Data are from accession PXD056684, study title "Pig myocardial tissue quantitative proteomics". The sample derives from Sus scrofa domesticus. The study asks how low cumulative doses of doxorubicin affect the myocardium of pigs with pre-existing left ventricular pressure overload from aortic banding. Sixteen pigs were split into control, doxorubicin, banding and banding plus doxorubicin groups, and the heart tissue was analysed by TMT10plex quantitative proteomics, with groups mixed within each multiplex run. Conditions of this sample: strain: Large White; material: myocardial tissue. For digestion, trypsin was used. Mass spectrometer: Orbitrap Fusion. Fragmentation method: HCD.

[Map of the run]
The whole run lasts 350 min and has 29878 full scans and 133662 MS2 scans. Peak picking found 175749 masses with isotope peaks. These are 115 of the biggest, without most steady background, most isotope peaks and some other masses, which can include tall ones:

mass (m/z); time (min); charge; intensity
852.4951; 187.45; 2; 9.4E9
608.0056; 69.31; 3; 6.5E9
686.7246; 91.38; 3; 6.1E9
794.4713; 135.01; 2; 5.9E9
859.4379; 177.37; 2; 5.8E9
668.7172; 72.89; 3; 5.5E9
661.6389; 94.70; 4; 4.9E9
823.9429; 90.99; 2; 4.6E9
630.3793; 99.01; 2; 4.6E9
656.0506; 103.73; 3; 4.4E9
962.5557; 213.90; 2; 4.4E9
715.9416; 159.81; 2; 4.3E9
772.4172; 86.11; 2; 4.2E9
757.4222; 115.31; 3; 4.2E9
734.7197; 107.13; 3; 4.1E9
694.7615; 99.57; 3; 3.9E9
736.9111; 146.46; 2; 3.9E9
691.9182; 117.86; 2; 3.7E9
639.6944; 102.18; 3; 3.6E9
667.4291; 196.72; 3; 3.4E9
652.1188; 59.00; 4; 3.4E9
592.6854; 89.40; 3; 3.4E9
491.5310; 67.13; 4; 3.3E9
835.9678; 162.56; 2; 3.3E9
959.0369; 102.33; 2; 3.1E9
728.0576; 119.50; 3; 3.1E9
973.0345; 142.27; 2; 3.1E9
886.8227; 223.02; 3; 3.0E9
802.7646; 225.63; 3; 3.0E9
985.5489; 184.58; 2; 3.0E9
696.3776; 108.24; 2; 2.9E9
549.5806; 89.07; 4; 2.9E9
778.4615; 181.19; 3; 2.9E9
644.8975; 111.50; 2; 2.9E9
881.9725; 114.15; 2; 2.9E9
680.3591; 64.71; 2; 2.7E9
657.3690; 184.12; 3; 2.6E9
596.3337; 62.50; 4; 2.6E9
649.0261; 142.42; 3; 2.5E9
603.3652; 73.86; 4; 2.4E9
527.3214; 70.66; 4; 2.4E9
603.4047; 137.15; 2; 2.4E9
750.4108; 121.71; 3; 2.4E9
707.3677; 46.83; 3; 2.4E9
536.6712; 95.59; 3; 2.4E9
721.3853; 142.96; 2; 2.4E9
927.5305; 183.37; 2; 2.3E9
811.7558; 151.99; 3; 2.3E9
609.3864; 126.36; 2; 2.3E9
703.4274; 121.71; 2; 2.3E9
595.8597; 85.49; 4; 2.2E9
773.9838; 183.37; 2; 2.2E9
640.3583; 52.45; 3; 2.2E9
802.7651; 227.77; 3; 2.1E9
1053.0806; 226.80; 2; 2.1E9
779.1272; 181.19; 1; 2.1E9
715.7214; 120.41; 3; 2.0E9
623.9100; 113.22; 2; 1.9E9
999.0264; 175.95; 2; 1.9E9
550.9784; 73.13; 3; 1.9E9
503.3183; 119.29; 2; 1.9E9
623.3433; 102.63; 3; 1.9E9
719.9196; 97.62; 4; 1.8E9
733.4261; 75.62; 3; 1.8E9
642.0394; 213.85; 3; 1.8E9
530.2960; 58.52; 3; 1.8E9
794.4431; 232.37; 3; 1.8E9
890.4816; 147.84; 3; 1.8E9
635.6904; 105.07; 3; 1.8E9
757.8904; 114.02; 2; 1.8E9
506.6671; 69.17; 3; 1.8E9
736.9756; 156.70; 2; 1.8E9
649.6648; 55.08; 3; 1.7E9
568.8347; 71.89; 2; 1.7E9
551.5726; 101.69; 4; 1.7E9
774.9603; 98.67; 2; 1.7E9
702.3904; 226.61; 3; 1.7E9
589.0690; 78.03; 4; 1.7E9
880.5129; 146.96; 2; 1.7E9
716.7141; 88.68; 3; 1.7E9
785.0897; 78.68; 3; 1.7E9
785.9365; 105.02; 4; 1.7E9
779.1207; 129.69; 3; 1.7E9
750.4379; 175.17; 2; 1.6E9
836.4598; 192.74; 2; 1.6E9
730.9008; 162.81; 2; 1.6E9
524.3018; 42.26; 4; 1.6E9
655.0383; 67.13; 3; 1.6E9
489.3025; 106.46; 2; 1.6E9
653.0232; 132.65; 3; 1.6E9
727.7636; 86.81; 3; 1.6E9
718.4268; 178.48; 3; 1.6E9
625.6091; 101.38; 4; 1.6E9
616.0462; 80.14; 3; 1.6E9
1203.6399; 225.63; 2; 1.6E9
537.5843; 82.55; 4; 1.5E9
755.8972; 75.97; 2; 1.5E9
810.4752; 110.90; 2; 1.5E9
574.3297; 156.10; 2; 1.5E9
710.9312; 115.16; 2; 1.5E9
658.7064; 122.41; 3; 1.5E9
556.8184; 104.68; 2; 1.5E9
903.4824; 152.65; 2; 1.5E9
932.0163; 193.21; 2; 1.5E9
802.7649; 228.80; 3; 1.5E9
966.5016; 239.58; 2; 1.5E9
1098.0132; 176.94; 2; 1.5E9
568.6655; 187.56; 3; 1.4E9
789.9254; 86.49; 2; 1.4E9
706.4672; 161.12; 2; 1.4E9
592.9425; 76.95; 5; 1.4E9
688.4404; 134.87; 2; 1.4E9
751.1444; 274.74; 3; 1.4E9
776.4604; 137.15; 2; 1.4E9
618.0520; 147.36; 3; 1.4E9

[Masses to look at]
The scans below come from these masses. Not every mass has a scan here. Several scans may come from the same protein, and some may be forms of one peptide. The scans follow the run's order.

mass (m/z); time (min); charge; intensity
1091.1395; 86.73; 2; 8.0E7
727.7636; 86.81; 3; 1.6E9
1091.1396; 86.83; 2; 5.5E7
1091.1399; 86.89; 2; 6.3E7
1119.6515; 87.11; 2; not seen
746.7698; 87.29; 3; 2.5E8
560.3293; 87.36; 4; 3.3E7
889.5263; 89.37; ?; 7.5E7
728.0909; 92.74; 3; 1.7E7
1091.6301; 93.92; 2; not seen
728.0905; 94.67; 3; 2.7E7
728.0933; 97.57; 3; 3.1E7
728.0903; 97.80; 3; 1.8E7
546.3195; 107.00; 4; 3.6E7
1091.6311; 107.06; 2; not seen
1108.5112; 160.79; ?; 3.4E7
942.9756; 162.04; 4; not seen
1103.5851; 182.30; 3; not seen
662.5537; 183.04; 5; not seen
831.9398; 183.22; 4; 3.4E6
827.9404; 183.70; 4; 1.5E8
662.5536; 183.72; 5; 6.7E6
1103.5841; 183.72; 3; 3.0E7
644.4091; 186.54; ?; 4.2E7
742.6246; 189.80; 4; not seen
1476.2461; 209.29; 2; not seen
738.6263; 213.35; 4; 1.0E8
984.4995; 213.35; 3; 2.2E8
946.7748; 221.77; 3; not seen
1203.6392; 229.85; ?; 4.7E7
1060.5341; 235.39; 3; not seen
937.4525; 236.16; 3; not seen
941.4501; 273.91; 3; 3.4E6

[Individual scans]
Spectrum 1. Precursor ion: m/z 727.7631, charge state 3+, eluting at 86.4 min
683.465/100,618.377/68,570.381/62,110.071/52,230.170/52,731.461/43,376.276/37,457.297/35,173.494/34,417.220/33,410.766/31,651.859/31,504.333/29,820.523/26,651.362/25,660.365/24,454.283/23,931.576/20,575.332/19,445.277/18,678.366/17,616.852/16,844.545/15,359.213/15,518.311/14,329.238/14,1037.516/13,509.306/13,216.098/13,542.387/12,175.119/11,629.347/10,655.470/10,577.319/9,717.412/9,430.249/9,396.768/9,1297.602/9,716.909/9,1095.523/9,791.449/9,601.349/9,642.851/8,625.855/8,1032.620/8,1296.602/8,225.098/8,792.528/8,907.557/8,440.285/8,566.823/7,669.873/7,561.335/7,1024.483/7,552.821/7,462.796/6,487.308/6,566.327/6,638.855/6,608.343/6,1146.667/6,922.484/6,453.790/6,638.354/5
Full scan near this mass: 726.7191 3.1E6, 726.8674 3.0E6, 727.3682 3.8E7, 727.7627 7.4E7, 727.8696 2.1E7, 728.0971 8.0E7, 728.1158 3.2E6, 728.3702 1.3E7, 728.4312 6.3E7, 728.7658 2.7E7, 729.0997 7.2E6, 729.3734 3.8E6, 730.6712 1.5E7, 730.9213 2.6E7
Peak labels: 376.276 (y1 +K[TMT6plex]), 504.333 (y2 +Q), 618.377 (y3 +N), 731.461 (y4 +I), 844.545 (y5 +L), 931.576 (y6 +S), 1032.620 (y7 +T), 1146.667 (y8 +N), 329.238 (b1 +[TMT6plex]-V), 457.297 (b2 +Q), 570.381 (b3 +L), 683.465 (b4 +L), 820.523 (b5 +H), 410.766 (b5(2+)), 907.557 (b6 +S), 454.283 (b6(2+)), 518.311 (b7(2+) +Q), 575.332 (b8(2+) +N), 625.855 (b9(2+) +T), 487.308 (y2-NH3), 601.349 (y3-NH3), 629.347 (y9-NH3(2+)), 445.277 (b6-H2O(2+)), 509.306 (b7-H2O(2+)), 566.327 (b8-H2O(2+)), 566.823 (b8-NH3(2+)), 616.852 (b9-H2O(2+)), 660.365 (b10-H2O(2+)), 716.909 (b11-H2O(2+)), 542.387 (a3), 655.470 (a4), 792.528 (a5), 216.098 (internal SQ), 225.098 (internal HS), 110.071 (imm(H)), 230.170 (tag ion), 717.412 (b11-H2O(2+) iso1)
Top candidate: [TMT6plex]-VQLLHSQNTSLINQK[TMT6plex] (0.99)
Protein: Myosin-7 (MYH7, P79293)
Probably mixed in: [TMT6plex]-EAFTLMDQNR [z=2] - 175.119 (y1), 417.220 (y3), 430.249 (b2), 577.319 (b3), 678.366 (b4), 791.449 (b5), 922.484 (b6), 1024.483 (y8), 1037.516 (b7), 1095.523 (y9)

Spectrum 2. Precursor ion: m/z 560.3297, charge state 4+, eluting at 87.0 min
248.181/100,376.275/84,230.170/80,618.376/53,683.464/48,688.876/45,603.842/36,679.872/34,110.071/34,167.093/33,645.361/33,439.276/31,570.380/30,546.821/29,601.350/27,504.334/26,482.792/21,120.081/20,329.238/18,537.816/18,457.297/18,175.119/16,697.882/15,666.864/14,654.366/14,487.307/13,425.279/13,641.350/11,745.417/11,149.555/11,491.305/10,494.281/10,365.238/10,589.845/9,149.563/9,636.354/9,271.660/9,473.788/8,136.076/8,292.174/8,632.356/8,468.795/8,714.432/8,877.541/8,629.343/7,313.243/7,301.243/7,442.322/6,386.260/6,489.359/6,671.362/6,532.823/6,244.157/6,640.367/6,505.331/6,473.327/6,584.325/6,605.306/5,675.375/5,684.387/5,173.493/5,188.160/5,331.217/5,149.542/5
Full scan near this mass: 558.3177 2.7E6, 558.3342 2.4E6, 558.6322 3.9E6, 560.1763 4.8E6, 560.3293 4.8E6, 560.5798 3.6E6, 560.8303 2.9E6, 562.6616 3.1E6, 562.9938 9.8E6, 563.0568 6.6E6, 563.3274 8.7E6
Against scan 1, this peptide measures about 57.02 Da heavier. The peaks in common include that scan's b1, b2, b3, b4, y1, y2 and y3. Moved by the same mass, divided by the ion's charge: that scan's b5 to 877.541, b5(2+) to 439.276, b6(2+) to 482.792, b7(2+) to 546.821, b8(2+) to 603.842.
Peak labels: 376.275 (y1 +K[TMT6plex]), 504.334 (y2 +Q), 618.376 (y3 +N), 329.238 (b1 +[TMT6plex]-V), 457.297 (b2 +Q), 570.380 (b3 +L), 683.464 (b4 +L), 877.541 (b5 +H[Carbamidomethyl]), 439.276 (b5(2+)), 482.792 (b6(2+) +S), 546.821 (b7(2+) +Q), 603.842 (b8(2+) +N), 654.366 (b9(2+) +T), 697.882 (b10(2+) +S), 487.307 (y2-NH3), 244.157 (y2-NH3(2+)), 601.350 (y3-NH3), 714.432 (y4-NH3), 473.788 (b6-H2O(2+)), 537.816 (b7-H2O(2+)), 645.361 (b9-H2O(2+)), 688.876 (b10-H2O(2+)), 745.417 (b11-H2O(2+)), 301.243 (a1), 110.071 (imm(H)), 230.170 (tag ion)
Top candidate: [TMT6plex]-VQLLH[Carbamidomethyl]SQNTSLINQK[TMT6plex] (0.90)
Protein: Myosin-7 (MYH7, P79293)

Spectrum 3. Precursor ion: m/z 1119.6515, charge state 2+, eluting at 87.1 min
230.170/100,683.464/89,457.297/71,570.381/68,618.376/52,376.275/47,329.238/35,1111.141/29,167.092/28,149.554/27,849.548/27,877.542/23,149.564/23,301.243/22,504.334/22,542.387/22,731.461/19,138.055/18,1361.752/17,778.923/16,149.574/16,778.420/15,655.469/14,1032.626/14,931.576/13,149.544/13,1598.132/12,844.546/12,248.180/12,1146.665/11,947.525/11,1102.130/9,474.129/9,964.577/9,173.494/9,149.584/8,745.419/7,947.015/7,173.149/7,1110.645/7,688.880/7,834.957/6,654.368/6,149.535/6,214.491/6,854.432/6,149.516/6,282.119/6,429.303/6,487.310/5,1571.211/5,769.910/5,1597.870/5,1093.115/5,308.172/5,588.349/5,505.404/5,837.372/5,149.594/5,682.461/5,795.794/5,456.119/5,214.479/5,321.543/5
Same neutral mass as scan 2, in a different charge state and at about the same time. Recurring here: that scan's b2, b3, b4, b5, b9(2+), y1, y2 and y3.
Peak labels: 376.275 (y1 +K[TMT6plex]), 504.334 (y2 +Q), 618.376 (y3 +N), 731.461 (y4 +I), 844.546 (y5 +L), 931.576 (y6 +S), 1032.626 (y7 +T), 1146.665 (y8 +N), 1361.752 (y10 +SQ), 778.420 (y11(2+) +H[Carbamidomethyl]), 834.957 (y12(2+) +L), 329.238 (b1 +[TMT6plex]-V), 457.297 (b2 +Q), 570.381 (b3 +L), 683.464 (b4 +L), 877.542 (b5 +H[Carbamidomethyl]), 964.577 (b6 +S), 654.368 (b9(2+) +QNT), 487.310 (y2-NH3), 769.910 (y11-NH3(2+)), 947.015 (y14-NH3(2+)), 688.880 (b10-H2O(2+)), 745.419 (b11-H2O(2+)), 301.243 (a1), 429.303 (a2), 542.387 (a3), 655.469 (a4), 849.548 (a5), 1110.645 (parent-H2O(2+)), 1111.141 (parent-NH3(2+)), 282.119 (internal H[Carbamidomethyl]S), 308.172 (internal LH[Carbamidomethyl]), 230.170 (tag ion), 778.923 (y11(2+) iso1), 947.525 (y14-NH3(2+) iso1)
Top candidate: [TMT6plex]-VQLLH[Carbamidomethyl]SQNTSLINQK[TMT6plex] (0.90)
Protein: Myosin-7 (MYH7, P79293)

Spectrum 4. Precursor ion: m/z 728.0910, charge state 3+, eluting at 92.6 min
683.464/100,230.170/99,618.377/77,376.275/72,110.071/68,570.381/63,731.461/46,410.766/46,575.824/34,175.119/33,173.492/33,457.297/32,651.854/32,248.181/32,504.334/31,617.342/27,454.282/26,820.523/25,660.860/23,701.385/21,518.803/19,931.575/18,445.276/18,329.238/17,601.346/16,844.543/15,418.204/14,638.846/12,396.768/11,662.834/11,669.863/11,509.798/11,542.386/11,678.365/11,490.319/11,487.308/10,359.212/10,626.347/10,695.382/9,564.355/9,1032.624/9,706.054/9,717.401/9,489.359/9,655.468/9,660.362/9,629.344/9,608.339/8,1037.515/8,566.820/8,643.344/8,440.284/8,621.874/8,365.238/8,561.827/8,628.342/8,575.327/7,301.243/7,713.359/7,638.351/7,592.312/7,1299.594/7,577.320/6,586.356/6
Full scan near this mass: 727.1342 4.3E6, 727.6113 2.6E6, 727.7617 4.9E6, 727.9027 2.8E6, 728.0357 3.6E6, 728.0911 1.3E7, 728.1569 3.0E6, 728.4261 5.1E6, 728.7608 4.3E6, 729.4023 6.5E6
Compared with scan 1, this peptide measures about 0.98 Da heavier. Shared peaks include scan 1's b6(2+), y1, y2, y3, y4, y5, y6 and y7. Shifted by that mass, divided by the ion's charge: scan 1's b7(2+) to 518.803, b8(2+) to 575.824, b9(2+) to 626.347.
Peak labels: 376.275 (y1 +K[TMT6plex]), 504.334 (y2 +Q), 618.377 (y3 +N), 731.461 (y4 +I), 844.543 (y5 +L), 931.575 (y6 +S), 1032.624 (y7 +T), 329.238 (b1 +[TMT6plex]-V), 457.297 (b2 +Q), 570.381 (b3 +L), 683.464 (b4 +L), 820.523 (b5 +H), 410.766 (b5(2+)), 454.282 (b6(2+) +S), 518.803 (b7(2+) +Q[Deamidated]), 575.824 (b8(2+) +N), 626.347 (b9(2+) +T), 669.863 (b10(2+) +S), 487.308 (y2-NH3), 601.346 (y3-NH3), 445.276 (b6-H2O(2+)), 509.798 (b7-H2O(2+)), 566.820 (b8-H2O(2+)), 617.342 (b9-H2O(2+)), 660.860 (b10-H2O(2+)), 717.401 (b11-H2O(2+)), 301.243 (a1), 542.386 (a3), 655.468 (a4), 110.071 (imm(H)), 230.170 (tag ion)
Top candidate: [TMT6plex]-VQLLHSQ[Deamidated]NTSLINQK[TMT6plex] (0.75); or [TMT6plex]-VQLLHSQN[Deamidated]TSLINQK[TMT6plex] (0.25)
The fragments leave the site open.
Protein: Myosin-7 (MYH7, P79293)

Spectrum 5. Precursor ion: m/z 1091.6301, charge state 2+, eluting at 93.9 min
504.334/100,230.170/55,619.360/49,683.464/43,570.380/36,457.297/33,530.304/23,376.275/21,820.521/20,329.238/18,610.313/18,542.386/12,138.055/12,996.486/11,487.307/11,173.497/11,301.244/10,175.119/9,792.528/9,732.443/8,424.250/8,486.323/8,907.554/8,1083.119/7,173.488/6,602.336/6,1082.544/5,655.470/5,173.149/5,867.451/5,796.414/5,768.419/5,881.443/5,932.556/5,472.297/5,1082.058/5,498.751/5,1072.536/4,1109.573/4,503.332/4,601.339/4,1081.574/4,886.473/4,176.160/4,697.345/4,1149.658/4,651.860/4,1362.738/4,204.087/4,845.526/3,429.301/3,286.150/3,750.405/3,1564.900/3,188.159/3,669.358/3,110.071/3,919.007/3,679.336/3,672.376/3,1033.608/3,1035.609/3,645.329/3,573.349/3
Compared with scan 1, the neutral mass is about 0.98 Da heavier. Shared peaks include scan 1's b1, b2, b3, b4, b5, b6, y1 and y2. Moved by the same mass: that scan's y3 to 619.360, y4 to 732.443, y5 to 845.526, y6 to 932.556, y7 to 1033.608.
Peak labels: 376.275 (y1 +K[TMT6plex]), 504.334 (y2 +Q), 619.360 (y3 +N[Deamidated]), 732.443 (y4 +I), 845.526 (y5 +L), 932.556 (y6 +S), 1033.608 (y7 +T), 1362.738 (y10 +SQN), 750.405 (y11(2+) +H), 329.238 (b1 +[TMT6plex]-V), 457.297 (b2 +Q), 570.380 (b3 +L), 683.464 (b4 +L), 820.521 (b5 +H), 907.554 (b6 +S), 1035.609 (b7 +Q), 1149.658 (b8 +N), 486.323 (y2-H2O), 487.307 (y2-NH3), 602.336 (y3-NH3), 919.007 (y14-NH3(2+)), 301.244 (a1), 429.301 (a2), 542.386 (a3), 655.470 (a4), 792.528 (a5), 1083.119 (parent-NH3(2+)), 110.071 (imm(H)), 230.170 (tag ion)
Top candidate: [TMT6plex]-VQLLHSQNTSLIN[Deamidated]QK[TMT6plex] (0.99)
Protein: Myosin-7 (MYH7, P79293)

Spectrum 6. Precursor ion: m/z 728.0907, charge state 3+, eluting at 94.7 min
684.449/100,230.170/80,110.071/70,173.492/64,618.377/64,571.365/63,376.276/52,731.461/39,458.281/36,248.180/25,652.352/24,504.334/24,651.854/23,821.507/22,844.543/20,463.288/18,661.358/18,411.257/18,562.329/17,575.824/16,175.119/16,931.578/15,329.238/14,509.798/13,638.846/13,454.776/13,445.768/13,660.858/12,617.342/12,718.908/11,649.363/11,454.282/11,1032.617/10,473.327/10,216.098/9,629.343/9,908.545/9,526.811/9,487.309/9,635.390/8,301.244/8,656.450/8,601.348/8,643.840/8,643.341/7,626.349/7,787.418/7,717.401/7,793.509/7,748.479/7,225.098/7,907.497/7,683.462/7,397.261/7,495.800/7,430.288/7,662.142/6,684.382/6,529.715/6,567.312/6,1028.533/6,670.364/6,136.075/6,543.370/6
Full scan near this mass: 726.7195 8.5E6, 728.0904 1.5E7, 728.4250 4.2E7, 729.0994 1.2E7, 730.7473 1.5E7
Same neutral mass as scan 5, in a different charge state. A modification may sit on another residue here, which would move the fragments between the two sites. Shared peaks include scan 5's b1, y1 and y2.
Peak labels: 376.276 (y1 +K[TMT6plex]), 504.334 (y2 +Q), 618.377 (y3 +N), 731.461 (y4 +I), 844.543 (y5 +L), 931.578 (y6 +S), 1032.617 (y7 +T), 329.238 (b1 +[TMT6plex]-V), 458.281 (b2 +Q[Deamidated]), 571.365 (b3 +L), 684.449 (b4 +L), 821.507 (b5 +H), 411.257 (b5(2+)), 908.545 (b6 +S), 454.776 (b6(2+)), 575.824 (b8(2+) +QN), 626.349 (b9(2+) +T), 487.309 (y2-NH3), 601.348 (y3-NH3), 445.768 (b6-H2O(2+)), 509.798 (b7-H2O(2+)), 567.312 (b8-NH3(2+)), 617.342 (b9-H2O(2+)), 660.858 (b10-H2O(2+)), 717.401 (b11-H2O(2+)), 301.244 (a1), 430.288 (a2), 543.370 (a3), 656.450 (a4), 793.509 (a5), 216.098 (internal SQ), 225.098 (internal HS), 110.071 (imm(H)), 230.170 (tag ion), 661.358 (b10-H2O(2+) iso1)
Top candidate: [TMT6plex]-VQ[Deamidated]LLHSQNTSLINQK[TMT6plex] (0.99)
Protein: Myosin-7 (MYH7, P79293)

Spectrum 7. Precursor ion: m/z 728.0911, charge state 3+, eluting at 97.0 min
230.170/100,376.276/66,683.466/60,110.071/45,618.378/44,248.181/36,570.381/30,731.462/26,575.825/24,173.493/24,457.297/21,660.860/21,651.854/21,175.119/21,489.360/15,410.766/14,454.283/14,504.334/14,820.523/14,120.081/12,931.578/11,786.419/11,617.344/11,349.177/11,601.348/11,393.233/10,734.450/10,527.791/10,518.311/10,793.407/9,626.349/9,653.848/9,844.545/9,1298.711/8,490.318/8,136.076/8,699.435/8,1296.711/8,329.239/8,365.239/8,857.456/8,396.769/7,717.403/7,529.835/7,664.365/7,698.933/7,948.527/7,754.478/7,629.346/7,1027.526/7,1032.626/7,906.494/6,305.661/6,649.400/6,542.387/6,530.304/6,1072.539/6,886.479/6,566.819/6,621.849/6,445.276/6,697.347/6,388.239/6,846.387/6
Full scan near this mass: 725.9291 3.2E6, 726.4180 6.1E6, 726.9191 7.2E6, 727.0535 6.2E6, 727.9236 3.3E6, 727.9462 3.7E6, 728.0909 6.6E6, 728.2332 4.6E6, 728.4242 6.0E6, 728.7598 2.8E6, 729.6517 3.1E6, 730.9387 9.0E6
Same precursor as scan 6, but 2 min later. A modification may sit on another residue here, which would move the fragments between the two sites. Shared peaks include that scan's b9(2+), y1, y2, y3, y4, y5, y6 and y7.
Peak labels: 376.276 (y1 +K[TMT6plex]), 504.334 (y2 +Q), 618.378 (y3 +N), 731.462 (y4 +I), 844.545 (y5 +L), 931.578 (y6 +S), 1032.626 (y7 +T), 329.239 (b1 +[TMT6plex]-V), 457.297 (b2 +Q), 570.381 (b3 +L), 683.466 (b4 +L), 820.523 (b5 +H), 410.766 (b5(2+)), 454.283 (b6(2+) +S), 518.311 (b7(2+) +Q), 575.825 (b8(2+) +N[Deamidated]), 626.349 (b9(2+) +T), 601.348 (y3-NH3), 445.276 (b6-H2O(2+)), 566.819 (b8-H2O(2+)), 617.344 (b9-H2O(2+)), 660.860 (b10-H2O(2+)), 717.403 (b11-H2O(2+)), 542.387 (a3), 110.071 (imm(H)), 230.170 (tag ion)
Top candidate: [TMT6plex]-VQLLHSQN[Deamidated]TSLINQK[TMT6plex] (0.95)
Protein: Myosin-7 (MYH7, P79293)

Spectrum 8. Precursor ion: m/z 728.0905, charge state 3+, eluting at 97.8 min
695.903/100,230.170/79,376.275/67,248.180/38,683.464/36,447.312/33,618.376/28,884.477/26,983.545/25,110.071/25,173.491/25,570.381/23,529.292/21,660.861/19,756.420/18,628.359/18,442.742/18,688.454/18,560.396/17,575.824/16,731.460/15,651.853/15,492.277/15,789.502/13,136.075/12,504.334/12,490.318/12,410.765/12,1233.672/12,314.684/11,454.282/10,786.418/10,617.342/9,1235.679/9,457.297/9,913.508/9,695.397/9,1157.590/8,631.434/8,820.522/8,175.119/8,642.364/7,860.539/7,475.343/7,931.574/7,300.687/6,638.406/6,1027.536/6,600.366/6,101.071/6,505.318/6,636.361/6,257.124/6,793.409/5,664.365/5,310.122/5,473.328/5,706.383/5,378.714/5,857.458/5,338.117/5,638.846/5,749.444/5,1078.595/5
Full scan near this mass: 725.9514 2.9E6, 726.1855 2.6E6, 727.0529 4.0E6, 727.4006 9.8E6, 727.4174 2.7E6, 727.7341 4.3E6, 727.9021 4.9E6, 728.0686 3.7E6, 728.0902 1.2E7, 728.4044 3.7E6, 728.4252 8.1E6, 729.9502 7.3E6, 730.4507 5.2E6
The same precursor as scan 6, but 3 min later. A modification may sit on another residue here, which would move the fragments between the two sites. Shared peaks include that scan's b8(2+), y1, y2, y3, y4 and y6.
Peak labels: 376.275 (y1 +K[TMT6plex]), 504.334 (y2 +Q), 618.376 (y3 +N), 731.460 (y4 +I), 931.574 (y6 +SL), 457.297 (b2 +[TMT6plex]-VQ), 570.381 (b3 +L), 683.464 (b4 +L), 820.522 (b5 +H), 410.765 (b5(2+)), 454.282 (b6(2+) +S), 575.824 (b8(2+) +QN[Deamidated]), 600.366 (y3-H2O), 1233.672 (b9-H2O), 617.342 (b9-H2O(2+)), 660.861 (b10-H2O(2+)), 101.071 (imm(Q)), 110.071 (imm(H)), 230.170 (tag ion)
Top candidate: [TMT6plex]-VQLLHSQN[Deamidated]TSLINQK[TMT6plex] (0.85); or [TMT6plex]-VQLLHSQ[Deamidated]NTSLINQK[TMT6plex] (0.15)
The fragments leave the site open.
Protein: Myosin-7 (MYH7, P79293)

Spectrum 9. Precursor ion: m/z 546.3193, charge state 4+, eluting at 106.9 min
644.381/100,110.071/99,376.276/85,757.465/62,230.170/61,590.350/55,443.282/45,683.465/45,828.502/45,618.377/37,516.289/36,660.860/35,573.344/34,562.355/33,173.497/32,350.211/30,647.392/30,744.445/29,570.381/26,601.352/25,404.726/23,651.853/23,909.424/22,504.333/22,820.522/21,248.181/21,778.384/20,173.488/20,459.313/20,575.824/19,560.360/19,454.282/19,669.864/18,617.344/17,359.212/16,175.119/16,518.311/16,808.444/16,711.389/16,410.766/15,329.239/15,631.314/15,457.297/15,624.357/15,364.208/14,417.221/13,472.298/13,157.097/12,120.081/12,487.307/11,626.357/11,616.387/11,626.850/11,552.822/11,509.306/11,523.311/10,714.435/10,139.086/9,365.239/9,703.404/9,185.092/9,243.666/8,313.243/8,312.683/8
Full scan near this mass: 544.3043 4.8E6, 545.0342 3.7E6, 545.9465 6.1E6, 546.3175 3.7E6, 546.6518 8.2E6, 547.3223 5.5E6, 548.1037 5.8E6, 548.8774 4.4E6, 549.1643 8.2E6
Same neutral mass as scan 8, at another charge, but 9 min later. Recurring here: scan 8's b4, b5, b5(2+), b6(2+), b8(2+), y1, y2 and y3.
Peak labels: 376.276 (y1 +K[TMT6plex]), 504.333 (y2 +Q), 618.377 (y3 +N), 329.239 (b1 +[TMT6plex]-V), 457.297 (b2 +Q), 570.381 (b3 +L), 683.465 (b4 +L), 820.522 (b5 +H), 410.766 (b5(2+)), 454.282 (b6(2+) +S), 518.311 (b7(2+) +Q), 575.824 (b8(2+) +N[Deamidated]), 669.864 (b10(2+) +TS), 487.307 (y2-NH3), 601.352 (y3-NH3), 714.435 (y4-NH3), 509.306 (b7-H2O(2+)), 617.344 (b9-H2O(2+)), 660.860 (b10-H2O(2+)), 110.071 (imm(H)), 230.170 (tag ion)
Top candidate: [TMT6plex]-VQLLHSQN[Deamidated]TSLINQK[TMT6plex] (0.95)
Protein: Myosin-7 (MYH7, P79293)

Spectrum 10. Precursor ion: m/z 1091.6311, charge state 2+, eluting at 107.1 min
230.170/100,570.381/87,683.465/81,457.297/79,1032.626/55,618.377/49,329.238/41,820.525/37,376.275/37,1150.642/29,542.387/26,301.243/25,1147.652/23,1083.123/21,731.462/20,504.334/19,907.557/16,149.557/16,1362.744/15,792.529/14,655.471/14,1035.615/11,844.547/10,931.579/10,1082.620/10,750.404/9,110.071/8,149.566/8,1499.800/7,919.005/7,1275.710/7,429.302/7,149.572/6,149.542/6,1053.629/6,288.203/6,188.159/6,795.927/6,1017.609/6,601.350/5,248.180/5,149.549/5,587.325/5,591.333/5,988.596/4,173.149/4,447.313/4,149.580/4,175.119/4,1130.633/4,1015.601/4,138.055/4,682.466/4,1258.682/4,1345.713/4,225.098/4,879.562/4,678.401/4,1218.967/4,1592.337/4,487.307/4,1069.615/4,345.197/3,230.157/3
Same neutral mass as scan 9, at another charge and at about the same time. The peaks in common include scan 9's b1, b2, b3, b4, b5, y1, y2 and y3.
Peak labels: 376.275 (y1 +K[TMT6plex]), 504.334 (y2 +Q), 618.377 (y3 +N), 731.462 (y4 +I), 844.547 (y5 +L), 931.579 (y6 +S), 1032.626 (y7 +T), 1147.652 (y8 +N[Deamidated]), 1275.710 (y9 +Q), 1362.744 (y10 +S), 1499.800 (y11 +H), 750.404 (y11(2+)), 329.238 (b1 +[TMT6plex]-V), 457.297 (b2 +Q), 570.381 (b3 +L), 683.465 (b4 +L), 820.525 (b5 +H), 907.557 (b6 +S), 1035.615 (b7 +Q), 1150.642 (b8 +N[Deamidated]), 487.307 (y2-NH3), 601.350 (y3-NH3), 1015.601 (y7-NH3), 1130.633 (y8-NH3), 1258.682 (y9-NH3), 1345.713 (y10-NH3), 919.005 (y14-NH3(2+)), 1017.609 (b7-H2O), 301.243 (a1), 429.302 (a2), 542.387 (a3), 655.471 (a4), 792.529 (a5), 879.562 (a6), 1082.620 (parent-H2O(2+)), 1083.123 (parent-NH3(2+)), 225.098 (internal HS), 110.071 (imm(H)), 230.170 (tag ion)
Top candidate: [TMT6plex]-VQLLHSQN[Deamidated]TSLINQK[TMT6plex] (0.99)
Protein: Myosin-7 (MYH7, P79293)

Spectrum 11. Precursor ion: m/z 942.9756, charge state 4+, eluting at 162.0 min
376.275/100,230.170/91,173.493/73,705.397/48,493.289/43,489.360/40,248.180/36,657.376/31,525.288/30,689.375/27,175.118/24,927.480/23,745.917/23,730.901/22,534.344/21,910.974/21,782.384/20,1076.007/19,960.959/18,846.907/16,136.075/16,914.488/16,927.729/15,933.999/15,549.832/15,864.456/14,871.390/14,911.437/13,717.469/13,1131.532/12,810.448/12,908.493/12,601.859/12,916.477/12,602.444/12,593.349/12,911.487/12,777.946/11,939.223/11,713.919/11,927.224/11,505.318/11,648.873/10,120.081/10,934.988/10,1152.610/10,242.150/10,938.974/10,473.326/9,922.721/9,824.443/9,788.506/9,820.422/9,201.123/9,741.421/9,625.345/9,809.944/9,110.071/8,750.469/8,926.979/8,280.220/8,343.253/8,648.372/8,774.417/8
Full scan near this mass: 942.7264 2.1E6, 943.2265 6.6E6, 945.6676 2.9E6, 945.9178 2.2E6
Peak labels: 376.275 (y1 +K[TMT6plex]), 505.318 (y2 +E), 705.397 (y4 +AE), 820.422 (y5 +N[Deamidated]), 782.384 (y11(2+)), 846.907 (y12(2+) +E), 960.959 (y14(2+) +VE), 1076.007 (y16(2+) +TE), 525.288 (b5(2+)), 625.345 (b7(2+) +LS), 689.375 (b8(2+) +Q), 745.917 (b9(2+) +L), 809.944 (b10(2+) +Q), 1131.532 (y17-NH3(2+)), 916.477 (b12-NH3(2+)), 926.979 (parent-CH4SO(4+)), 230.170 (tag ion), 810.448 (b10(2+) iso1), 927.224 (parent-CH4SO(4+) iso1), 927.480 (parent-CH4SO(4+) iso2), 927.729 (parent-CH4SO(4+) iso3)
Top candidate: [TMT6plex]-K[TMT6plex]M[Oxidation]EADLSQLQTEVEEAVQEC[Carbamidomethyl]RN[Deamidated]AEEK[TMT6plex] (0.98)
Protein: Myosin-7 (MYH7, P79293)

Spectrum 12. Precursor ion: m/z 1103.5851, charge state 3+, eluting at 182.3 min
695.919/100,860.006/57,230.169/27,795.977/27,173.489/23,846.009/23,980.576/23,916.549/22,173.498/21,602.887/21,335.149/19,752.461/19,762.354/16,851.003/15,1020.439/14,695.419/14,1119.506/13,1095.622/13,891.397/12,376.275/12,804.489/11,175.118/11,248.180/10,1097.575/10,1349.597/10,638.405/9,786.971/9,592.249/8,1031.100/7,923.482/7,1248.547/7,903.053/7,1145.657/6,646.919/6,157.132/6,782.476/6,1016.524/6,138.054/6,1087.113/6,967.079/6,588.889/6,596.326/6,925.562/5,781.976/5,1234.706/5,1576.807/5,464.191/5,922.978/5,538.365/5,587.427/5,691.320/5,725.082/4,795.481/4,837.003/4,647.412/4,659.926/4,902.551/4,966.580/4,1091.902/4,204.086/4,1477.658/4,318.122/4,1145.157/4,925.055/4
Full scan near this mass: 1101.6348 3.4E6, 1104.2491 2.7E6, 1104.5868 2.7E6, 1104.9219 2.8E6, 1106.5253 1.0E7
Peak labels: 175.118 (y1 +R), 335.149 (y2 +C[Carbamidomethyl]), 464.191 (y3 +E), 592.249 (y4 +Q), 691.320 (y5 +V), 762.354 (y6 +A), 891.397 (y7 +E), 1020.439 (y8 +E), 1119.506 (y9 +V), 1248.547 (y10 +E), 1349.597 (y11 +T), 1477.658 (y12 +Q), 587.427 (b1 +[TMT6plex]-K[TMT6plex]), 538.365 (b3(2+) +K[TMT6plex]M), 602.887 (b4(2+) +E), 638.405 (b5(2+) +A), 695.919 (b6(2+) +D), 752.461 (b7(2+) +L), 795.977 (b8(2+) +S), 860.006 (b9(2+) +Q), 916.549 (b10(2+) +L), 980.576 (b11(2+) +Q), 1031.100 (b12(2+) +T), 1095.622 (b13(2+) +E), 1145.157 (b14(2+) +V), 318.122 (y2-NH3), 786.971 (b8-H2O(2+)), 851.003 (b9-H2O(2+)), 1087.113 (b13-NH3(2+)), 1097.575 (parent-H2O(3+)), 230.169 (tag ion), 1145.657 (b14(2+) iso1)
Top candidate: [TMT6plex]-K[TMT6plex]K[TMT6plex]MEADLSQLQTEVEEAVQEC[Carbamidomethyl]R (0.99)
Protein: Myosin-7 (MYH7, P79293)

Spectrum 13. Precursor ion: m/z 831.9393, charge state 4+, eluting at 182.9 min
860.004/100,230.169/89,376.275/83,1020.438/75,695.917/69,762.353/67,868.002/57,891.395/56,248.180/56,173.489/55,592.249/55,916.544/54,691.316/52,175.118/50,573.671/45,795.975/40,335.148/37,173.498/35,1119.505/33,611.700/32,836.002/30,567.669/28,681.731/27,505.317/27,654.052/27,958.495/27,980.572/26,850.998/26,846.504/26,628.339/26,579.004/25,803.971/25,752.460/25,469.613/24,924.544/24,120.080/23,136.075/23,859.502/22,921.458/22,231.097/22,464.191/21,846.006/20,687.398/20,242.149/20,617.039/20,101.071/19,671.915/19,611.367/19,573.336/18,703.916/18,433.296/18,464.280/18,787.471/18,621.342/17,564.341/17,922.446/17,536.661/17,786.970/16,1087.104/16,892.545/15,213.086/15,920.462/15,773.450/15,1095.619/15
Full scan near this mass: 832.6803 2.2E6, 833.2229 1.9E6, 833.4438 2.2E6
Compared with scan 12, the neutral mass is about 15.99 Da heavier. Recurring here: that scan's y2, y3, y4, y5, y6, y7, y8 and y9. Shifted by that mass, divided by the ion's charge: scan 12's b6(2+) to 703.916, b8(2+) to 803.971, b9(2+) to 868.002, b10(2+) to 924.544.
Peak labels: 175.118 (y1 +R), 335.148 (y2 +C[Carbamidomethyl]), 464.191 (y3 +E), 592.249 (y4 +Q), 691.316 (y5 +V), 762.353 (y6 +A), 891.395 (y7 +E), 1020.438 (y8 +E), 1119.505 (y9 +V), 703.916 (b6(2+)), 469.613 (b6(3+)), 803.971 (b8(2+) +LS), 868.002 (b9(2+) +Q), 579.004 (b9(3+)), 924.544 (b10(2+) +L), 101.071 (imm(Q)), 230.169 (tag ion)
Top candidate: [TMT6plex]-K[TMT6plex]K[TMT6plex]M[Oxidation]EADLSQLQTEVEEAVQEC[Carbamidomethyl]R (0.99)
Protein: Myosin-7 (MYH7, P79293)

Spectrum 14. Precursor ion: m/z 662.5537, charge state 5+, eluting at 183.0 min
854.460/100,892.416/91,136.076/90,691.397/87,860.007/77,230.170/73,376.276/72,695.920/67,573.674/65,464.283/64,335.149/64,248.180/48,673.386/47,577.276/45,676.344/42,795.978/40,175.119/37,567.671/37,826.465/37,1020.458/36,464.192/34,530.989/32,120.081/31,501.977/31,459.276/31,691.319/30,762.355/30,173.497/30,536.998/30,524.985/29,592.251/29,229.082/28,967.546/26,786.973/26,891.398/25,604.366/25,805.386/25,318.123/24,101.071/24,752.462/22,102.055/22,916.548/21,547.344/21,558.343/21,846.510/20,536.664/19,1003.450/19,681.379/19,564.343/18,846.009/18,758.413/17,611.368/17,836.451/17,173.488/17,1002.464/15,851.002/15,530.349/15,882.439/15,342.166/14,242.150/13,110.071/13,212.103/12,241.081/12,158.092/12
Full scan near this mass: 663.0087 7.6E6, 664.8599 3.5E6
The same neutral mass as scan 12, in a different charge state. The peaks in common include that scan's b10(2+), y1, y2, y3, y4, y5, y6 and y7.
Peak labels: 175.119 (y1 +R), 335.149 (y2 +C[Carbamidomethyl]), 464.192 (y3 +E), 592.251 (y4 +Q), 691.319 (y5 +V), 762.355 (y6 +A), 891.398 (y7 +E), 695.920 (b6(2+)), 464.283 (b6(3+)), 752.462 (b7(2+) +L), 501.977 (b7(3+)), 795.978 (b8(2+) +S), 530.989 (b8(3+)), 860.007 (b9(2+) +Q), 573.674 (b9(3+)), 916.548 (b10(2+) +L), 611.368 (b10(3+)), 158.092 (y1-NH3), 318.123 (y2-NH3), 786.973 (b8-H2O(2+)), 851.002 (b9-H2O(2+)), 101.071 (imm(Q)), 102.055 (imm(E)), 230.170 (tag ion)
Top candidate: [TMT6plex]-K[TMT6plex]K[TMT6plex]MEADLSQLQTEVEEAVQEC[Carbamidomethyl]R (0.99)
Protein: Myosin-7 (MYH7, P79293)
Probably mixed in: [TMT6plex]-FGIGSYLQSEVIEC[Carbamidomethyl]R [z=3] - 547.344 (b3), 577.276 (y4), 604.366 (b4), 676.344 (y5), 691.397 (b5), 805.386 (y6), 854.460 (b6), 892.416 (y7), 967.546 (b7)

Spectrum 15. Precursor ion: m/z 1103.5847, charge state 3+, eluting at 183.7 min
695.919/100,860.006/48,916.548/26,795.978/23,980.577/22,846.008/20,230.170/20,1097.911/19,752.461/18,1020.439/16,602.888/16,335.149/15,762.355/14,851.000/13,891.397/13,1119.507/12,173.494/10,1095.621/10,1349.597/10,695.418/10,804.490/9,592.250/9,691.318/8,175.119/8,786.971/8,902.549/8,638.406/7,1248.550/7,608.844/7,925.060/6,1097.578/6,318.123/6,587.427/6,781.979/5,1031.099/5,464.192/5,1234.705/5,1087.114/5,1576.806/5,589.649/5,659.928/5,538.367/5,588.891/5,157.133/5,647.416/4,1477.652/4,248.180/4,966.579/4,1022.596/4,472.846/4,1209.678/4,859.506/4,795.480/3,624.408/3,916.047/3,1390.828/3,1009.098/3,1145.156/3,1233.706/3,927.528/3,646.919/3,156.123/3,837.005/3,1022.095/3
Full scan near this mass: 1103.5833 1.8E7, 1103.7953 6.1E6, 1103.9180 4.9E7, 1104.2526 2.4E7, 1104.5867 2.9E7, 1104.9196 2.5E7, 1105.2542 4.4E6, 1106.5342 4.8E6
Same neutral mass as scan 14, in a different charge state. Recurring here: that scan's b10(2+), y1, y2, y3, y4, y5, y6 and y7.
Peak labels: 175.119 (y1 +R), 335.149 (y2 +C[Carbamidomethyl]), 464.192 (y3 +E), 592.250 (y4 +Q), 691.318 (y5 +V), 762.355 (y6 +A), 891.397 (y7 +E), 1020.439 (y8 +E), 1119.507 (y9 +V), 1248.550 (y10 +E), 1349.597 (y11 +T), 1477.652 (y12 +Q), 587.427 (b1 +[TMT6plex]-K[TMT6plex]), 472.846 (b2(2+) +K[TMT6plex]), 538.367 (b3(2+) +M), 602.888 (b4(2+) +E), 638.406 (b5(2+) +A), 1390.828 (b6 +D), 695.919 (b6(2+)), 752.461 (b7(2+) +L), 795.978 (b8(2+) +S), 860.006 (b9(2+) +Q), 916.548 (b10(2+) +L), 980.577 (b11(2+) +Q), 1031.099 (b12(2+) +T), 1095.621 (b13(2+) +E), 1145.156 (b14(2+) +V), 1209.678 (b15(2+) +E), 318.123 (y2-NH3), 786.971 (b8-H2O(2+)), 851.000 (b9-H2O(2+)), 1022.095 (b12-H2O(2+)), 1022.596 (b12-NH3(2+)), 1087.114 (b13-NH3(2+)), 1097.578 (parent-H2O(3+)), 1097.911 (parent-NH3(3+)), 230.170 (tag ion)
Top candidate: [TMT6plex]-K[TMT6plex]K[TMT6plex]MEADLSQLQTEVEEAVQEC[Carbamidomethyl]R (0.99)
Protein: Myosin-7 (MYH7, P79293)

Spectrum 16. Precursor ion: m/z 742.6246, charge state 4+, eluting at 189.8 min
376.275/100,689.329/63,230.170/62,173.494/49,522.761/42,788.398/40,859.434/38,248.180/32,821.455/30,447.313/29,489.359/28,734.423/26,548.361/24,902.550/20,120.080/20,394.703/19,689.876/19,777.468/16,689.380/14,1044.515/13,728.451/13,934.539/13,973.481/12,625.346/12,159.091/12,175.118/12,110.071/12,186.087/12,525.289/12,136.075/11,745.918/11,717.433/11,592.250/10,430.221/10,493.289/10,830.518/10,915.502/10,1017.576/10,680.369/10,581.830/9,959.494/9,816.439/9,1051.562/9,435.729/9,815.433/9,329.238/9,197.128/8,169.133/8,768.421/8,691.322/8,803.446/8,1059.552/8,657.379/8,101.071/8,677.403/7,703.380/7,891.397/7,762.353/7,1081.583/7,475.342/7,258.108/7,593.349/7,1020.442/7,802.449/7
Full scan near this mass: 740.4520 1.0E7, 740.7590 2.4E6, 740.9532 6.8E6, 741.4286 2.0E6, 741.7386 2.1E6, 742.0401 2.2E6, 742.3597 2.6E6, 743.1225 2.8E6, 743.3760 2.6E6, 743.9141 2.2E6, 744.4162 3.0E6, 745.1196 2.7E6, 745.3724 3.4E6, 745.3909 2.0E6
Compared with scan 13, this peptide measures about 357.26 Da lighter. The peaks in common include that scan's y1, y4, y5, y6, y7 and y8. Shifted by that mass, divided by the ion's charge: that scan's b6(2+) to 525.289 (b5(2+) here), b8(2+) to 625.346 (b7(2+) here), b9(2+) to 689.380 (b8(2+) here), b10(2+) to 745.918 (b9(2+) here).
Peak labels: 175.118 (y1 +R), 592.250 (y4 +QEC[Carbamidomethyl]), 691.322 (y5 +V), 762.353 (y6 +A), 891.397 (y7 +E), 1020.442 (y8 +E), 934.539 (b4), 525.289 (b5(2+) +D), 581.830 (b6(2+) +L), 625.346 (b7(2+) +S), 689.380 (b8(2+) +Q), 745.918 (b9(2+) +L), 717.433 (b2-NH3), 680.369 (b8-H2O(2+)), 101.071 (imm(Q)), 230.170 (tag ion), 689.876 (b8(2+) iso1)
Top candidate: [TMT6plex]-K[TMT6plex]M[Oxidation]EADLSQLQTEVEEAVQEC[Carbamidomethyl]R (0.90)
Protein: Myosin-7 (MYH7, P79293)
Probably mixed in: [TMT6plex]-AEGSDVANAVLDGADC[Carbamidomethyl]IM[Oxidation]LSGETAK[TMT6plex] [z=4] - 376.275 (y1), 447.313 (y2), 548.361 (y3), 677.403 (y4), 689.329 (b5), 734.423 (y5), 788.398 (b6), 821.455 (y6), 859.434 (b7), 973.481 (b8), 1044.515 (b9), 1081.583 (y8)

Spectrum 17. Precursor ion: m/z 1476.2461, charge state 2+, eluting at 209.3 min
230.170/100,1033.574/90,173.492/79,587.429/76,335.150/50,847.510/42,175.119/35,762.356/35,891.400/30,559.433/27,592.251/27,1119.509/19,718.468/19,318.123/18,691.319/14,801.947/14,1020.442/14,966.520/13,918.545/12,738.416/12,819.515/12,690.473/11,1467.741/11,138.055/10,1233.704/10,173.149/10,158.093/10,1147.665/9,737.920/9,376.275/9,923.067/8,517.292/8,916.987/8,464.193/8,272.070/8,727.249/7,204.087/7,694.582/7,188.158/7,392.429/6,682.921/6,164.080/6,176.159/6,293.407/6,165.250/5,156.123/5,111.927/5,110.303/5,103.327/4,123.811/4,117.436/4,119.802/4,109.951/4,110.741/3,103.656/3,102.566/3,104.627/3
Relative to scan 16, this peptide measures about 15.99 Da lighter. Shared peaks include that scan's y1, y4, y5, y6, y7 and y8. Shifted by that mass: scan 16's b4 to 918.545.
Peak labels: 175.119 (y1 +R), 335.150 (y2 +C[Carbamidomethyl]), 464.193 (y3 +E), 592.251 (y4 +Q), 691.319 (y5 +V), 762.356 (y6 +A), 891.400 (y7 +E), 1020.442 (y8 +E), 1119.509 (y9 +V), 587.429 (b1 +[TMT6plex]-K[TMT6plex]), 718.468 (b2 +M), 847.510 (b3 +E), 918.545 (b4 +A), 1033.574 (b5 +D), 801.947 (b10(2+)), 916.987 (b12(2+) +TE), 966.520 (b13(2+) +V), 158.093 (y1-NH3), 318.123 (y2-NH3), 559.433 (a1), 690.473 (a2), 819.515 (a3), 1467.741 (parent-NH3(2+)), 230.170 (tag ion)
Top candidate: [TMT6plex]-K[TMT6plex]MEADLSQLQTEVEEAVQEC[Carbamidomethyl]R (0.99)
Protein: Myosin-7 (MYH7, P79293)

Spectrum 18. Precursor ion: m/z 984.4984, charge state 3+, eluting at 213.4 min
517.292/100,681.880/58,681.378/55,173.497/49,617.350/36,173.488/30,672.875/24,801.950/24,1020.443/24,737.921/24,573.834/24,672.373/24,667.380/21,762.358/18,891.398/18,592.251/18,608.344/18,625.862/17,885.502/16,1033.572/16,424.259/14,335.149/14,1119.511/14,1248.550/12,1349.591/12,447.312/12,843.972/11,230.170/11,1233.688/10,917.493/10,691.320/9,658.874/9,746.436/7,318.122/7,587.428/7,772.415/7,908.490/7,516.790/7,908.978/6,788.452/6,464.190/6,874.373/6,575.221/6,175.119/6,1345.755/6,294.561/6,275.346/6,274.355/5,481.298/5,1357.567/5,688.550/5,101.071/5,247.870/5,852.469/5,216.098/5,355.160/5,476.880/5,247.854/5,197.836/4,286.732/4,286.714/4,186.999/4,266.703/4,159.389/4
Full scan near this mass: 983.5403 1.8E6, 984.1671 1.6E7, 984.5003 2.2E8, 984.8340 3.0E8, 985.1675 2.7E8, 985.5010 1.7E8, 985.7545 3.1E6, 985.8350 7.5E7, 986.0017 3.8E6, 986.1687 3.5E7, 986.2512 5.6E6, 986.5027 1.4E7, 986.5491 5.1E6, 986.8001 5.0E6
The same neutral mass as scan 17, at another charge, but 4 min later. Recurring here: scan 17's y2, y3, y4, y5, y6, y7, y8 and y9.
Peak labels: 175.119 (y1 +R), 335.149 (y2 +C[Carbamidomethyl]), 464.190 (y3 +E), 592.251 (y4 +Q), 691.320 (y5 +V), 762.358 (y6 +A), 891.398 (y7 +E), 1020.443 (y8 +E), 1119.511 (y9 +V), 1248.550 (y10 +E), 1349.591 (y11 +T), 587.428 (b1 +[TMT6plex]-K[TMT6plex]), 424.259 (b3(2+) +ME), 1033.572 (b5 +AD), 517.292 (b5(2+)), 573.834 (b6(2+) +L), 1233.688 (b7 +S), 617.350 (b7(2+)), 681.378 (b8(2+) +Q), 737.921 (b9(2+) +L), 801.950 (b10(2+) +Q), 852.469 (b11(2+) +T), 318.122 (y2-NH3), 575.221 (y4-NH3), 874.373 (y7-NH3), 608.344 (b7-H2O(2+)), 672.373 (b8-H2O(2+)), 908.490 (b12-NH3(2+)), 216.098 (internal SQ), 101.071 (imm(Q)), 230.170 (tag ion), 672.875 (b8-H2O(2+) iso1), 681.880 (b8(2+) iso1)
Top candidate: [TMT6plex]-K[TMT6plex]MEADLSQLQTEVEEAVQEC[Carbamidomethyl]R (0.99)
Protein: Myosin-7 (MYH7, P79293)

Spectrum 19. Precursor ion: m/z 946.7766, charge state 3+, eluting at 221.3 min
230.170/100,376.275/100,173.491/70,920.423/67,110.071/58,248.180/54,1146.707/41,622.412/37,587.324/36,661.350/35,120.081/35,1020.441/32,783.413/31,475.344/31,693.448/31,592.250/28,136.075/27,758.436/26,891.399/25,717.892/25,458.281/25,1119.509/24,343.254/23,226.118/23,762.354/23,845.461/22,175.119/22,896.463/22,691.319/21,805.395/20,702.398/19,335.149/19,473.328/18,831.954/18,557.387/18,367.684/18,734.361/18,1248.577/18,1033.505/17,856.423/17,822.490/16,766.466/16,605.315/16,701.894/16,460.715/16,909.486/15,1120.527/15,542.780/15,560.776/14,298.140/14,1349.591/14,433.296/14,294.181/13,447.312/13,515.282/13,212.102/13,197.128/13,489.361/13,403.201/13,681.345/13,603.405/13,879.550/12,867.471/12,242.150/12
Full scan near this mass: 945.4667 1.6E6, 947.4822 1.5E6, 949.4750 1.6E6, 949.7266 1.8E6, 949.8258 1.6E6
Compared with scan 16, this peptide measures about 129.16 Da lighter. Shared peaks include scan 16's y1, y4, y5, y6, y7 and y8. Shifted by that mass, divided by the ion's charge: that scan's b4 to 805.395, b5(2+) to 460.715, b7(2+) to 560.776, b9(2+) to 681.345.
Peak labels: 175.119 (y1 +R), 335.149 (y2 +C[Carbamidomethyl]), 592.250 (y4 +QE), 691.319 (y5 +V), 762.354 (y6 +A), 891.399 (y7 +E), 1020.441 (y8 +E), 1119.509 (y9 +V), 1349.591 (y11 +TE), 458.281 (b1 +[TMT6plex]-K[Succinyl]), 605.315 (b2 +M[Oxidation]), 734.361 (b3 +E), 367.684 (b3(2+)), 805.395 (b4 +A), 403.201 (b4(2+)), 920.423 (b5 +D), 460.715 (b5(2+)), 1033.505 (b6 +L), 560.776 (b7(2+) +S), 681.345 (b9(2+) +QL), 856.423 (b5-CH4SO), 230.170 (tag ion)
Top candidate: [TMT6plex]-K[Succinyl]M[Oxidation]EADLSQLQTEVEEAVQEC[Carbamidomethyl]R (0.90)
Protein: Myosin-7 (MYH7, P79293)

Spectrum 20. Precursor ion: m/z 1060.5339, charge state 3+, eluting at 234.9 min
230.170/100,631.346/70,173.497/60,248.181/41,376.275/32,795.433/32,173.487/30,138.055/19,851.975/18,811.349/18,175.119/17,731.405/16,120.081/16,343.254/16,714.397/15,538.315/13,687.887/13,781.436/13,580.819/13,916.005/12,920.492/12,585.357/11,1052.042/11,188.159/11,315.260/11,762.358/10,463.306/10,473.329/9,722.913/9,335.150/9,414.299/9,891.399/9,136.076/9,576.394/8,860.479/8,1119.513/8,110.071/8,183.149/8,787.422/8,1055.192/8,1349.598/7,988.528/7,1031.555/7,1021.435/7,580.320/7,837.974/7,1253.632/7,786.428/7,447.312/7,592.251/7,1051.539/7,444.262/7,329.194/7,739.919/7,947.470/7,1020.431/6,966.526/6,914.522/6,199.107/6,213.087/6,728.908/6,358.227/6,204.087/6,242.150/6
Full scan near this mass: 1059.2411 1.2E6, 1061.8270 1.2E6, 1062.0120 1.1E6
Against scan 14, this peptide measures about 129.15 Da lighter. The peaks in common include scan 14's y1, y2, y4, y6 and y7. Moved by the same mass, divided by the ion's charge: that scan's b6(2+) to 631.346, b7(2+) to 687.887, b8(2+) to 731.405, b9(2+) to 795.433, b10(2+) to 851.975.
Peak labels: 175.119 (y1 +R), 335.150 (y2 +C[Carbamidomethyl]), 592.251 (y4 +QE), 762.358 (y6 +AV), 891.399 (y7 +E), 1020.431 (y8 +E), 1119.513 (y9 +V), 1349.598 (y11 +TE), 538.315 (b4(2+)), 631.346 (b6(2+) +AD), 687.887 (b7(2+) +L), 731.405 (b8(2+) +S), 795.433 (b9(2+) +Q), 851.975 (b10(2+) +L), 916.005 (b11(2+) +Q), 966.526 (b12(2+) +T), 786.428 (b9-H2O(2+)), 230.170 (tag ion), 1021.435 (y8 iso1)
Top candidate: [TMT6plex]-K[Succinyl]K[TMT6plex]MEADLSQLQTEVEEAVQEC[Carbamidomethyl]R (0.65); or other (0.35)
Protein: Myosin-7 (MYH7, P79293), if the peptide is right

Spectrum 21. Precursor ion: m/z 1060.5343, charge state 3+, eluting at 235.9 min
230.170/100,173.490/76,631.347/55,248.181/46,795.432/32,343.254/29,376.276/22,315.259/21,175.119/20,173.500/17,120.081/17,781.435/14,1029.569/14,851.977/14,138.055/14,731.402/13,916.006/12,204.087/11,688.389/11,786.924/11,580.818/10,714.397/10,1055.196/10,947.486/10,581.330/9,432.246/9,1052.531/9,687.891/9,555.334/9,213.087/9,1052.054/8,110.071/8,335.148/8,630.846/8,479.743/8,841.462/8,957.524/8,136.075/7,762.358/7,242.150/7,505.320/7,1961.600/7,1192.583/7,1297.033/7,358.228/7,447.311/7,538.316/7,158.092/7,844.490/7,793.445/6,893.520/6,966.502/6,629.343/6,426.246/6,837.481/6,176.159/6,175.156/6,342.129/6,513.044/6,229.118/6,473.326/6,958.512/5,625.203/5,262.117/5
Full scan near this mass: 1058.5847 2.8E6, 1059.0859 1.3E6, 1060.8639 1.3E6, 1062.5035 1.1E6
Peak labels: 175.119 (y1 +R), 335.148 (y2 +C[Carbamidomethyl]), 762.358 (y6), 538.316 (b4(2+)), 631.347 (b6(2+) +AD), 687.891 (b7(2+) +L), 731.402 (b8(2+) +S), 795.432 (b9(2+) +Q), 851.977 (b10(2+) +L), 916.006 (b11(2+) +Q), 158.092 (y1-NH3), 786.924 (b9-NH3(2+)), 957.524 (b12-H2O(2+)), 230.170 (tag ion), 688.389 (b7(2+) iso1)
Top candidate: [TMT6plex]-K[Succinyl]K[TMT6plex]MEADLSQLQTEVEEAVQEC[Carbamidomethyl]R (0.35); or other (0.65)
Protein: Myosin-7 (MYH7, P79293), if the peptide is right

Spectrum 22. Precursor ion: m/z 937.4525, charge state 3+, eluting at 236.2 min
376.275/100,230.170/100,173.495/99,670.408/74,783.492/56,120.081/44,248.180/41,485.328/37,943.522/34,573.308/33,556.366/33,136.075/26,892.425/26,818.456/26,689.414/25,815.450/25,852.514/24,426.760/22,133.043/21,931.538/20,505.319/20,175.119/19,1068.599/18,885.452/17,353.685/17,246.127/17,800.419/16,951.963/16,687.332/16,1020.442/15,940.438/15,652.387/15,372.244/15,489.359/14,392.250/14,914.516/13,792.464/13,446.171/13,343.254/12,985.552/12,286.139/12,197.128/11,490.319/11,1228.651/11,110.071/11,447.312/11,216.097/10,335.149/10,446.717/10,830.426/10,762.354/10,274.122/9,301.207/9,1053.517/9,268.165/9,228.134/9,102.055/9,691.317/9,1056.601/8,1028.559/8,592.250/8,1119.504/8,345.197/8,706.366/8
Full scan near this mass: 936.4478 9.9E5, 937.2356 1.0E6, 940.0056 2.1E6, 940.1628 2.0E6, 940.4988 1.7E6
Peak labels: 175.119 (y1 +R), 335.149 (y2 +C[Carbamidomethyl]), 592.250 (y4 +QE), 691.317 (y5 +V), 762.354 (y6 +A), 1020.442 (y8 +EE), 1119.504 (y9 +V), 706.366 (b3 +[TMT6plex]-K[Lactyl]M[Oxidation]E), 353.685 (b3(2+)), 892.425 (b5 +AD), 446.717 (b5(2+)), 951.963 (b14-NH3(2+)), 102.055 (imm(E)), 133.043 (imm(C(cam))), 230.170 (tag ion)
Top candidate: [TMT6plex]-K[Lactyl]M[Oxidation]EADLSQLQTEVEEAVQEC[Carbamidomethyl]R (0.40); or other (0.60)
Protein: Myosin-7 (MYH7, P79293), if the peptide is right

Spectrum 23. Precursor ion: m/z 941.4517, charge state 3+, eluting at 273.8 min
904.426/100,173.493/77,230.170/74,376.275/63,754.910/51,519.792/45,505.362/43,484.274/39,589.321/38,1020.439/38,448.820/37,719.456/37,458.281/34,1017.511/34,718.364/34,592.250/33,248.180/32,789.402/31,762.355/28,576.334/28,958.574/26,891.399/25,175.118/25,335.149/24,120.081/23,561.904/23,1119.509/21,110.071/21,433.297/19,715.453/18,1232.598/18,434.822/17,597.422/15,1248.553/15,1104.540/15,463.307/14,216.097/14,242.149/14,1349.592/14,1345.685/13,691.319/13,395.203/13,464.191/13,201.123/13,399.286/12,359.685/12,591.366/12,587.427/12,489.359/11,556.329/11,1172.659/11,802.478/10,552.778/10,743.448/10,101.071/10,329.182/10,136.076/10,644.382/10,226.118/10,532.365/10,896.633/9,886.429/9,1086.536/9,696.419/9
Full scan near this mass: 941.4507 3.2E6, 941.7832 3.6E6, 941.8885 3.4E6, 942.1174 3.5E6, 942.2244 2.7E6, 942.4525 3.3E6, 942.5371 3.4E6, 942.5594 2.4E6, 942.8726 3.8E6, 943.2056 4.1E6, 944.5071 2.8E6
Relative to scan 19, this peptide measures about 15.97 Da lighter. Recurring here: scan 19's y2, y4, y5, y6, y7, y8, y9 and y11. Shifted by that mass, divided by the ion's charge: scan 19's b4 to 789.402, b6 to 1017.511, b7(2+) to 552.778.
Peak labels: 175.118 (y1 +R), 335.149 (y2 +C[Carbamidomethyl]), 464.191 (y3 +E), 592.250 (y4 +Q), 691.319 (y5 +V), 762.355 (y6 +A), 891.399 (y7 +E), 1020.439 (y8 +E), 1119.509 (y9 +V), 1248.553 (y10 +E), 1349.592 (y11 +T), 458.281 (b1 +[TMT6plex]-K[Succinyl]), 589.321 (b2 +M), 718.364 (b3 +E), 359.685 (b3(2+)), 789.402 (b4 +A), 395.203 (b4(2+)), 904.426 (b5 +D), 1017.511 (b6 +L), 1104.540 (b7 +S), 552.778 (b7(2+)), 1232.598 (b8 +Q), 1345.685 (b9 +L), 1086.536 (b7-H2O), 201.123 (internal LS), 216.097 (internal SQ), 242.149 (internal QL), 329.182 (internal LSQ), 101.071 (imm(Q)), 230.170 (tag ion)
Top candidate: [TMT6plex]-K[Succinyl]MEADLSQLQTEVEEAVQEC[Carbamidomethyl]R (0.90)
Protein: Myosin-7 (MYH7, P79293)

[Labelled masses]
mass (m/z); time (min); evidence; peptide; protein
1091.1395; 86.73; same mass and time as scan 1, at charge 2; [TMT6plex]-VQLLHSQNTSLINQK[TMT6plex]; MYH7
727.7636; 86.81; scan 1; [TMT6plex]-VQLLHSQNTSLINQK[TMT6plex]; MYH7
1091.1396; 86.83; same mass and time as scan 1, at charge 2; [TMT6plex]-VQLLHSQNTSLINQK[TMT6plex]; MYH7
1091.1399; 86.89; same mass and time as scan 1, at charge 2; [TMT6plex]-VQLLHSQNTSLINQK[TMT6plex]; MYH7
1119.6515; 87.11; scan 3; [TMT6plex]-VQLLH[Carbamidomethyl]SQNTSLINQK[TMT6plex]; MYH7
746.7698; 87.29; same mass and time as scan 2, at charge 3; [TMT6plex]-VQLLH[Carbamidomethyl]SQNTSLINQK[TMT6plex]; MYH7
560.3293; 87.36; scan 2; [TMT6plex]-VQLLH[Carbamidomethyl]SQNTSLINQK[TMT6plex]; MYH7
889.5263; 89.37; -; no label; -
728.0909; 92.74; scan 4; [TMT6plex]-VQLLHSQ[Deamidated]NTSLINQK[TMT6plex] (site uncertain); MYH7
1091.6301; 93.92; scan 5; [TMT6plex]-VQLLHSQNTSLIN[Deamidated]QK[TMT6plex]; MYH7
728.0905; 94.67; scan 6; [TMT6plex]-VQ[Deamidated]LLHSQNTSLINQK[TMT6plex]; MYH7
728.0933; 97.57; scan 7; [TMT6plex]-VQLLHSQN[Deamidated]TSLINQK[TMT6plex]; MYH7
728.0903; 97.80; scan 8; [TMT6plex]-VQLLHSQN[Deamidated]TSLINQK[TMT6plex] (site uncertain); MYH7
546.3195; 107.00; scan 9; [TMT6plex]-VQLLHSQN[Deamidated]TSLINQK[TMT6plex]; MYH7
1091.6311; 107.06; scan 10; [TMT6plex]-VQLLHSQN[Deamidated]TSLINQK[TMT6plex]; MYH7
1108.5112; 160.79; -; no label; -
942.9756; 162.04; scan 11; [TMT6plex]-K[TMT6plex]M[Oxidation]EADLSQLQTEVEEAVQEC[Carbamidomethyl]RN[Deamidated]AEEK[TMT6plex]; MYH7
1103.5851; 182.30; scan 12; [TMT6plex]-K[TMT6plex]K[TMT6plex]MEADLSQLQTEVEEAVQEC[Carbamidomethyl]R; MYH7
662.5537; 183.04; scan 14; [TMT6plex]-K[TMT6plex]K[TMT6plex]MEADLSQLQTEVEEAVQEC[Carbamidomethyl]R; MYH7
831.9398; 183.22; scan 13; [TMT6plex]-K[TMT6plex]K[TMT6plex]M[Oxidation]EADLSQLQTEVEEAVQEC[Carbamidomethyl]R; MYH7
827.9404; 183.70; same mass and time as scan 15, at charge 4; [TMT6plex]-K[TMT6plex]K[TMT6plex]MEADLSQLQTEVEEAVQEC[Carbamidomethyl]R; MYH7
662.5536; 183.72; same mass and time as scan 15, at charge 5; [TMT6plex]-K[TMT6plex]K[TMT6plex]MEADLSQLQTEVEEAVQEC[Carbamidomethyl]R; MYH7
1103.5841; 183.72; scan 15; [TMT6plex]-K[TMT6plex]K[TMT6plex]MEADLSQLQTEVEEAVQEC[Carbamidomethyl]R; MYH7
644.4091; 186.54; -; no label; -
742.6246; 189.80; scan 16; [TMT6plex]-K[TMT6plex]M[Oxidation]EADLSQLQTEVEEAVQEC[Carbamidomethyl]R; MYH7
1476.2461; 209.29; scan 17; [TMT6plex]-K[TMT6plex]MEADLSQLQTEVEEAVQEC[Carbamidomethyl]R; MYH7
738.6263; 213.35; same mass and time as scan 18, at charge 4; [TMT6plex]-K[TMT6plex]MEADLSQLQTEVEEAVQEC[Carbamidomethyl]R; MYH7
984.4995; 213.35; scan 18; [TMT6plex]-K[TMT6plex]MEADLSQLQTEVEEAVQEC[Carbamidomethyl]R; MYH7
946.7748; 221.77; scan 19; [TMT6plex]-K[Succinyl]M[Oxidation]EADLSQLQTEVEEAVQEC[Carbamidomethyl]R; MYH7
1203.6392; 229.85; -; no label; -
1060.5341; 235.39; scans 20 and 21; [TMT6plex]-K[Succinyl]K[TMT6plex]MEADLSQLQTEVEEAVQEC[Carbamidomethyl]R (uncertain); MYH7, if the peptide is right
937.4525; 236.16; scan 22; [TMT6plex]-K[Lactyl]M[Oxidation]EADLSQLQTEVEEAVQEC[Carbamidomethyl]R (only a guess); MYH7, if the peptide is right
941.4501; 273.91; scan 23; [TMT6plex]-K[Succinyl]MEADLSQLQTEVEEAVQEC[Carbamidomethyl]R; MYH7

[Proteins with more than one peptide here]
- Scans 1, 2, 3, 4, 5, 6, 7, 8, 9, 10, 11, 12, 13, 14, 15, 16, 17, 18, 19 and 23: 4 peptides of Myosin-7 (MYH7, P79293). These scans cover residues 1713-1754 of its 1935 residues. Scans 20, 21 and 22 may belong here too.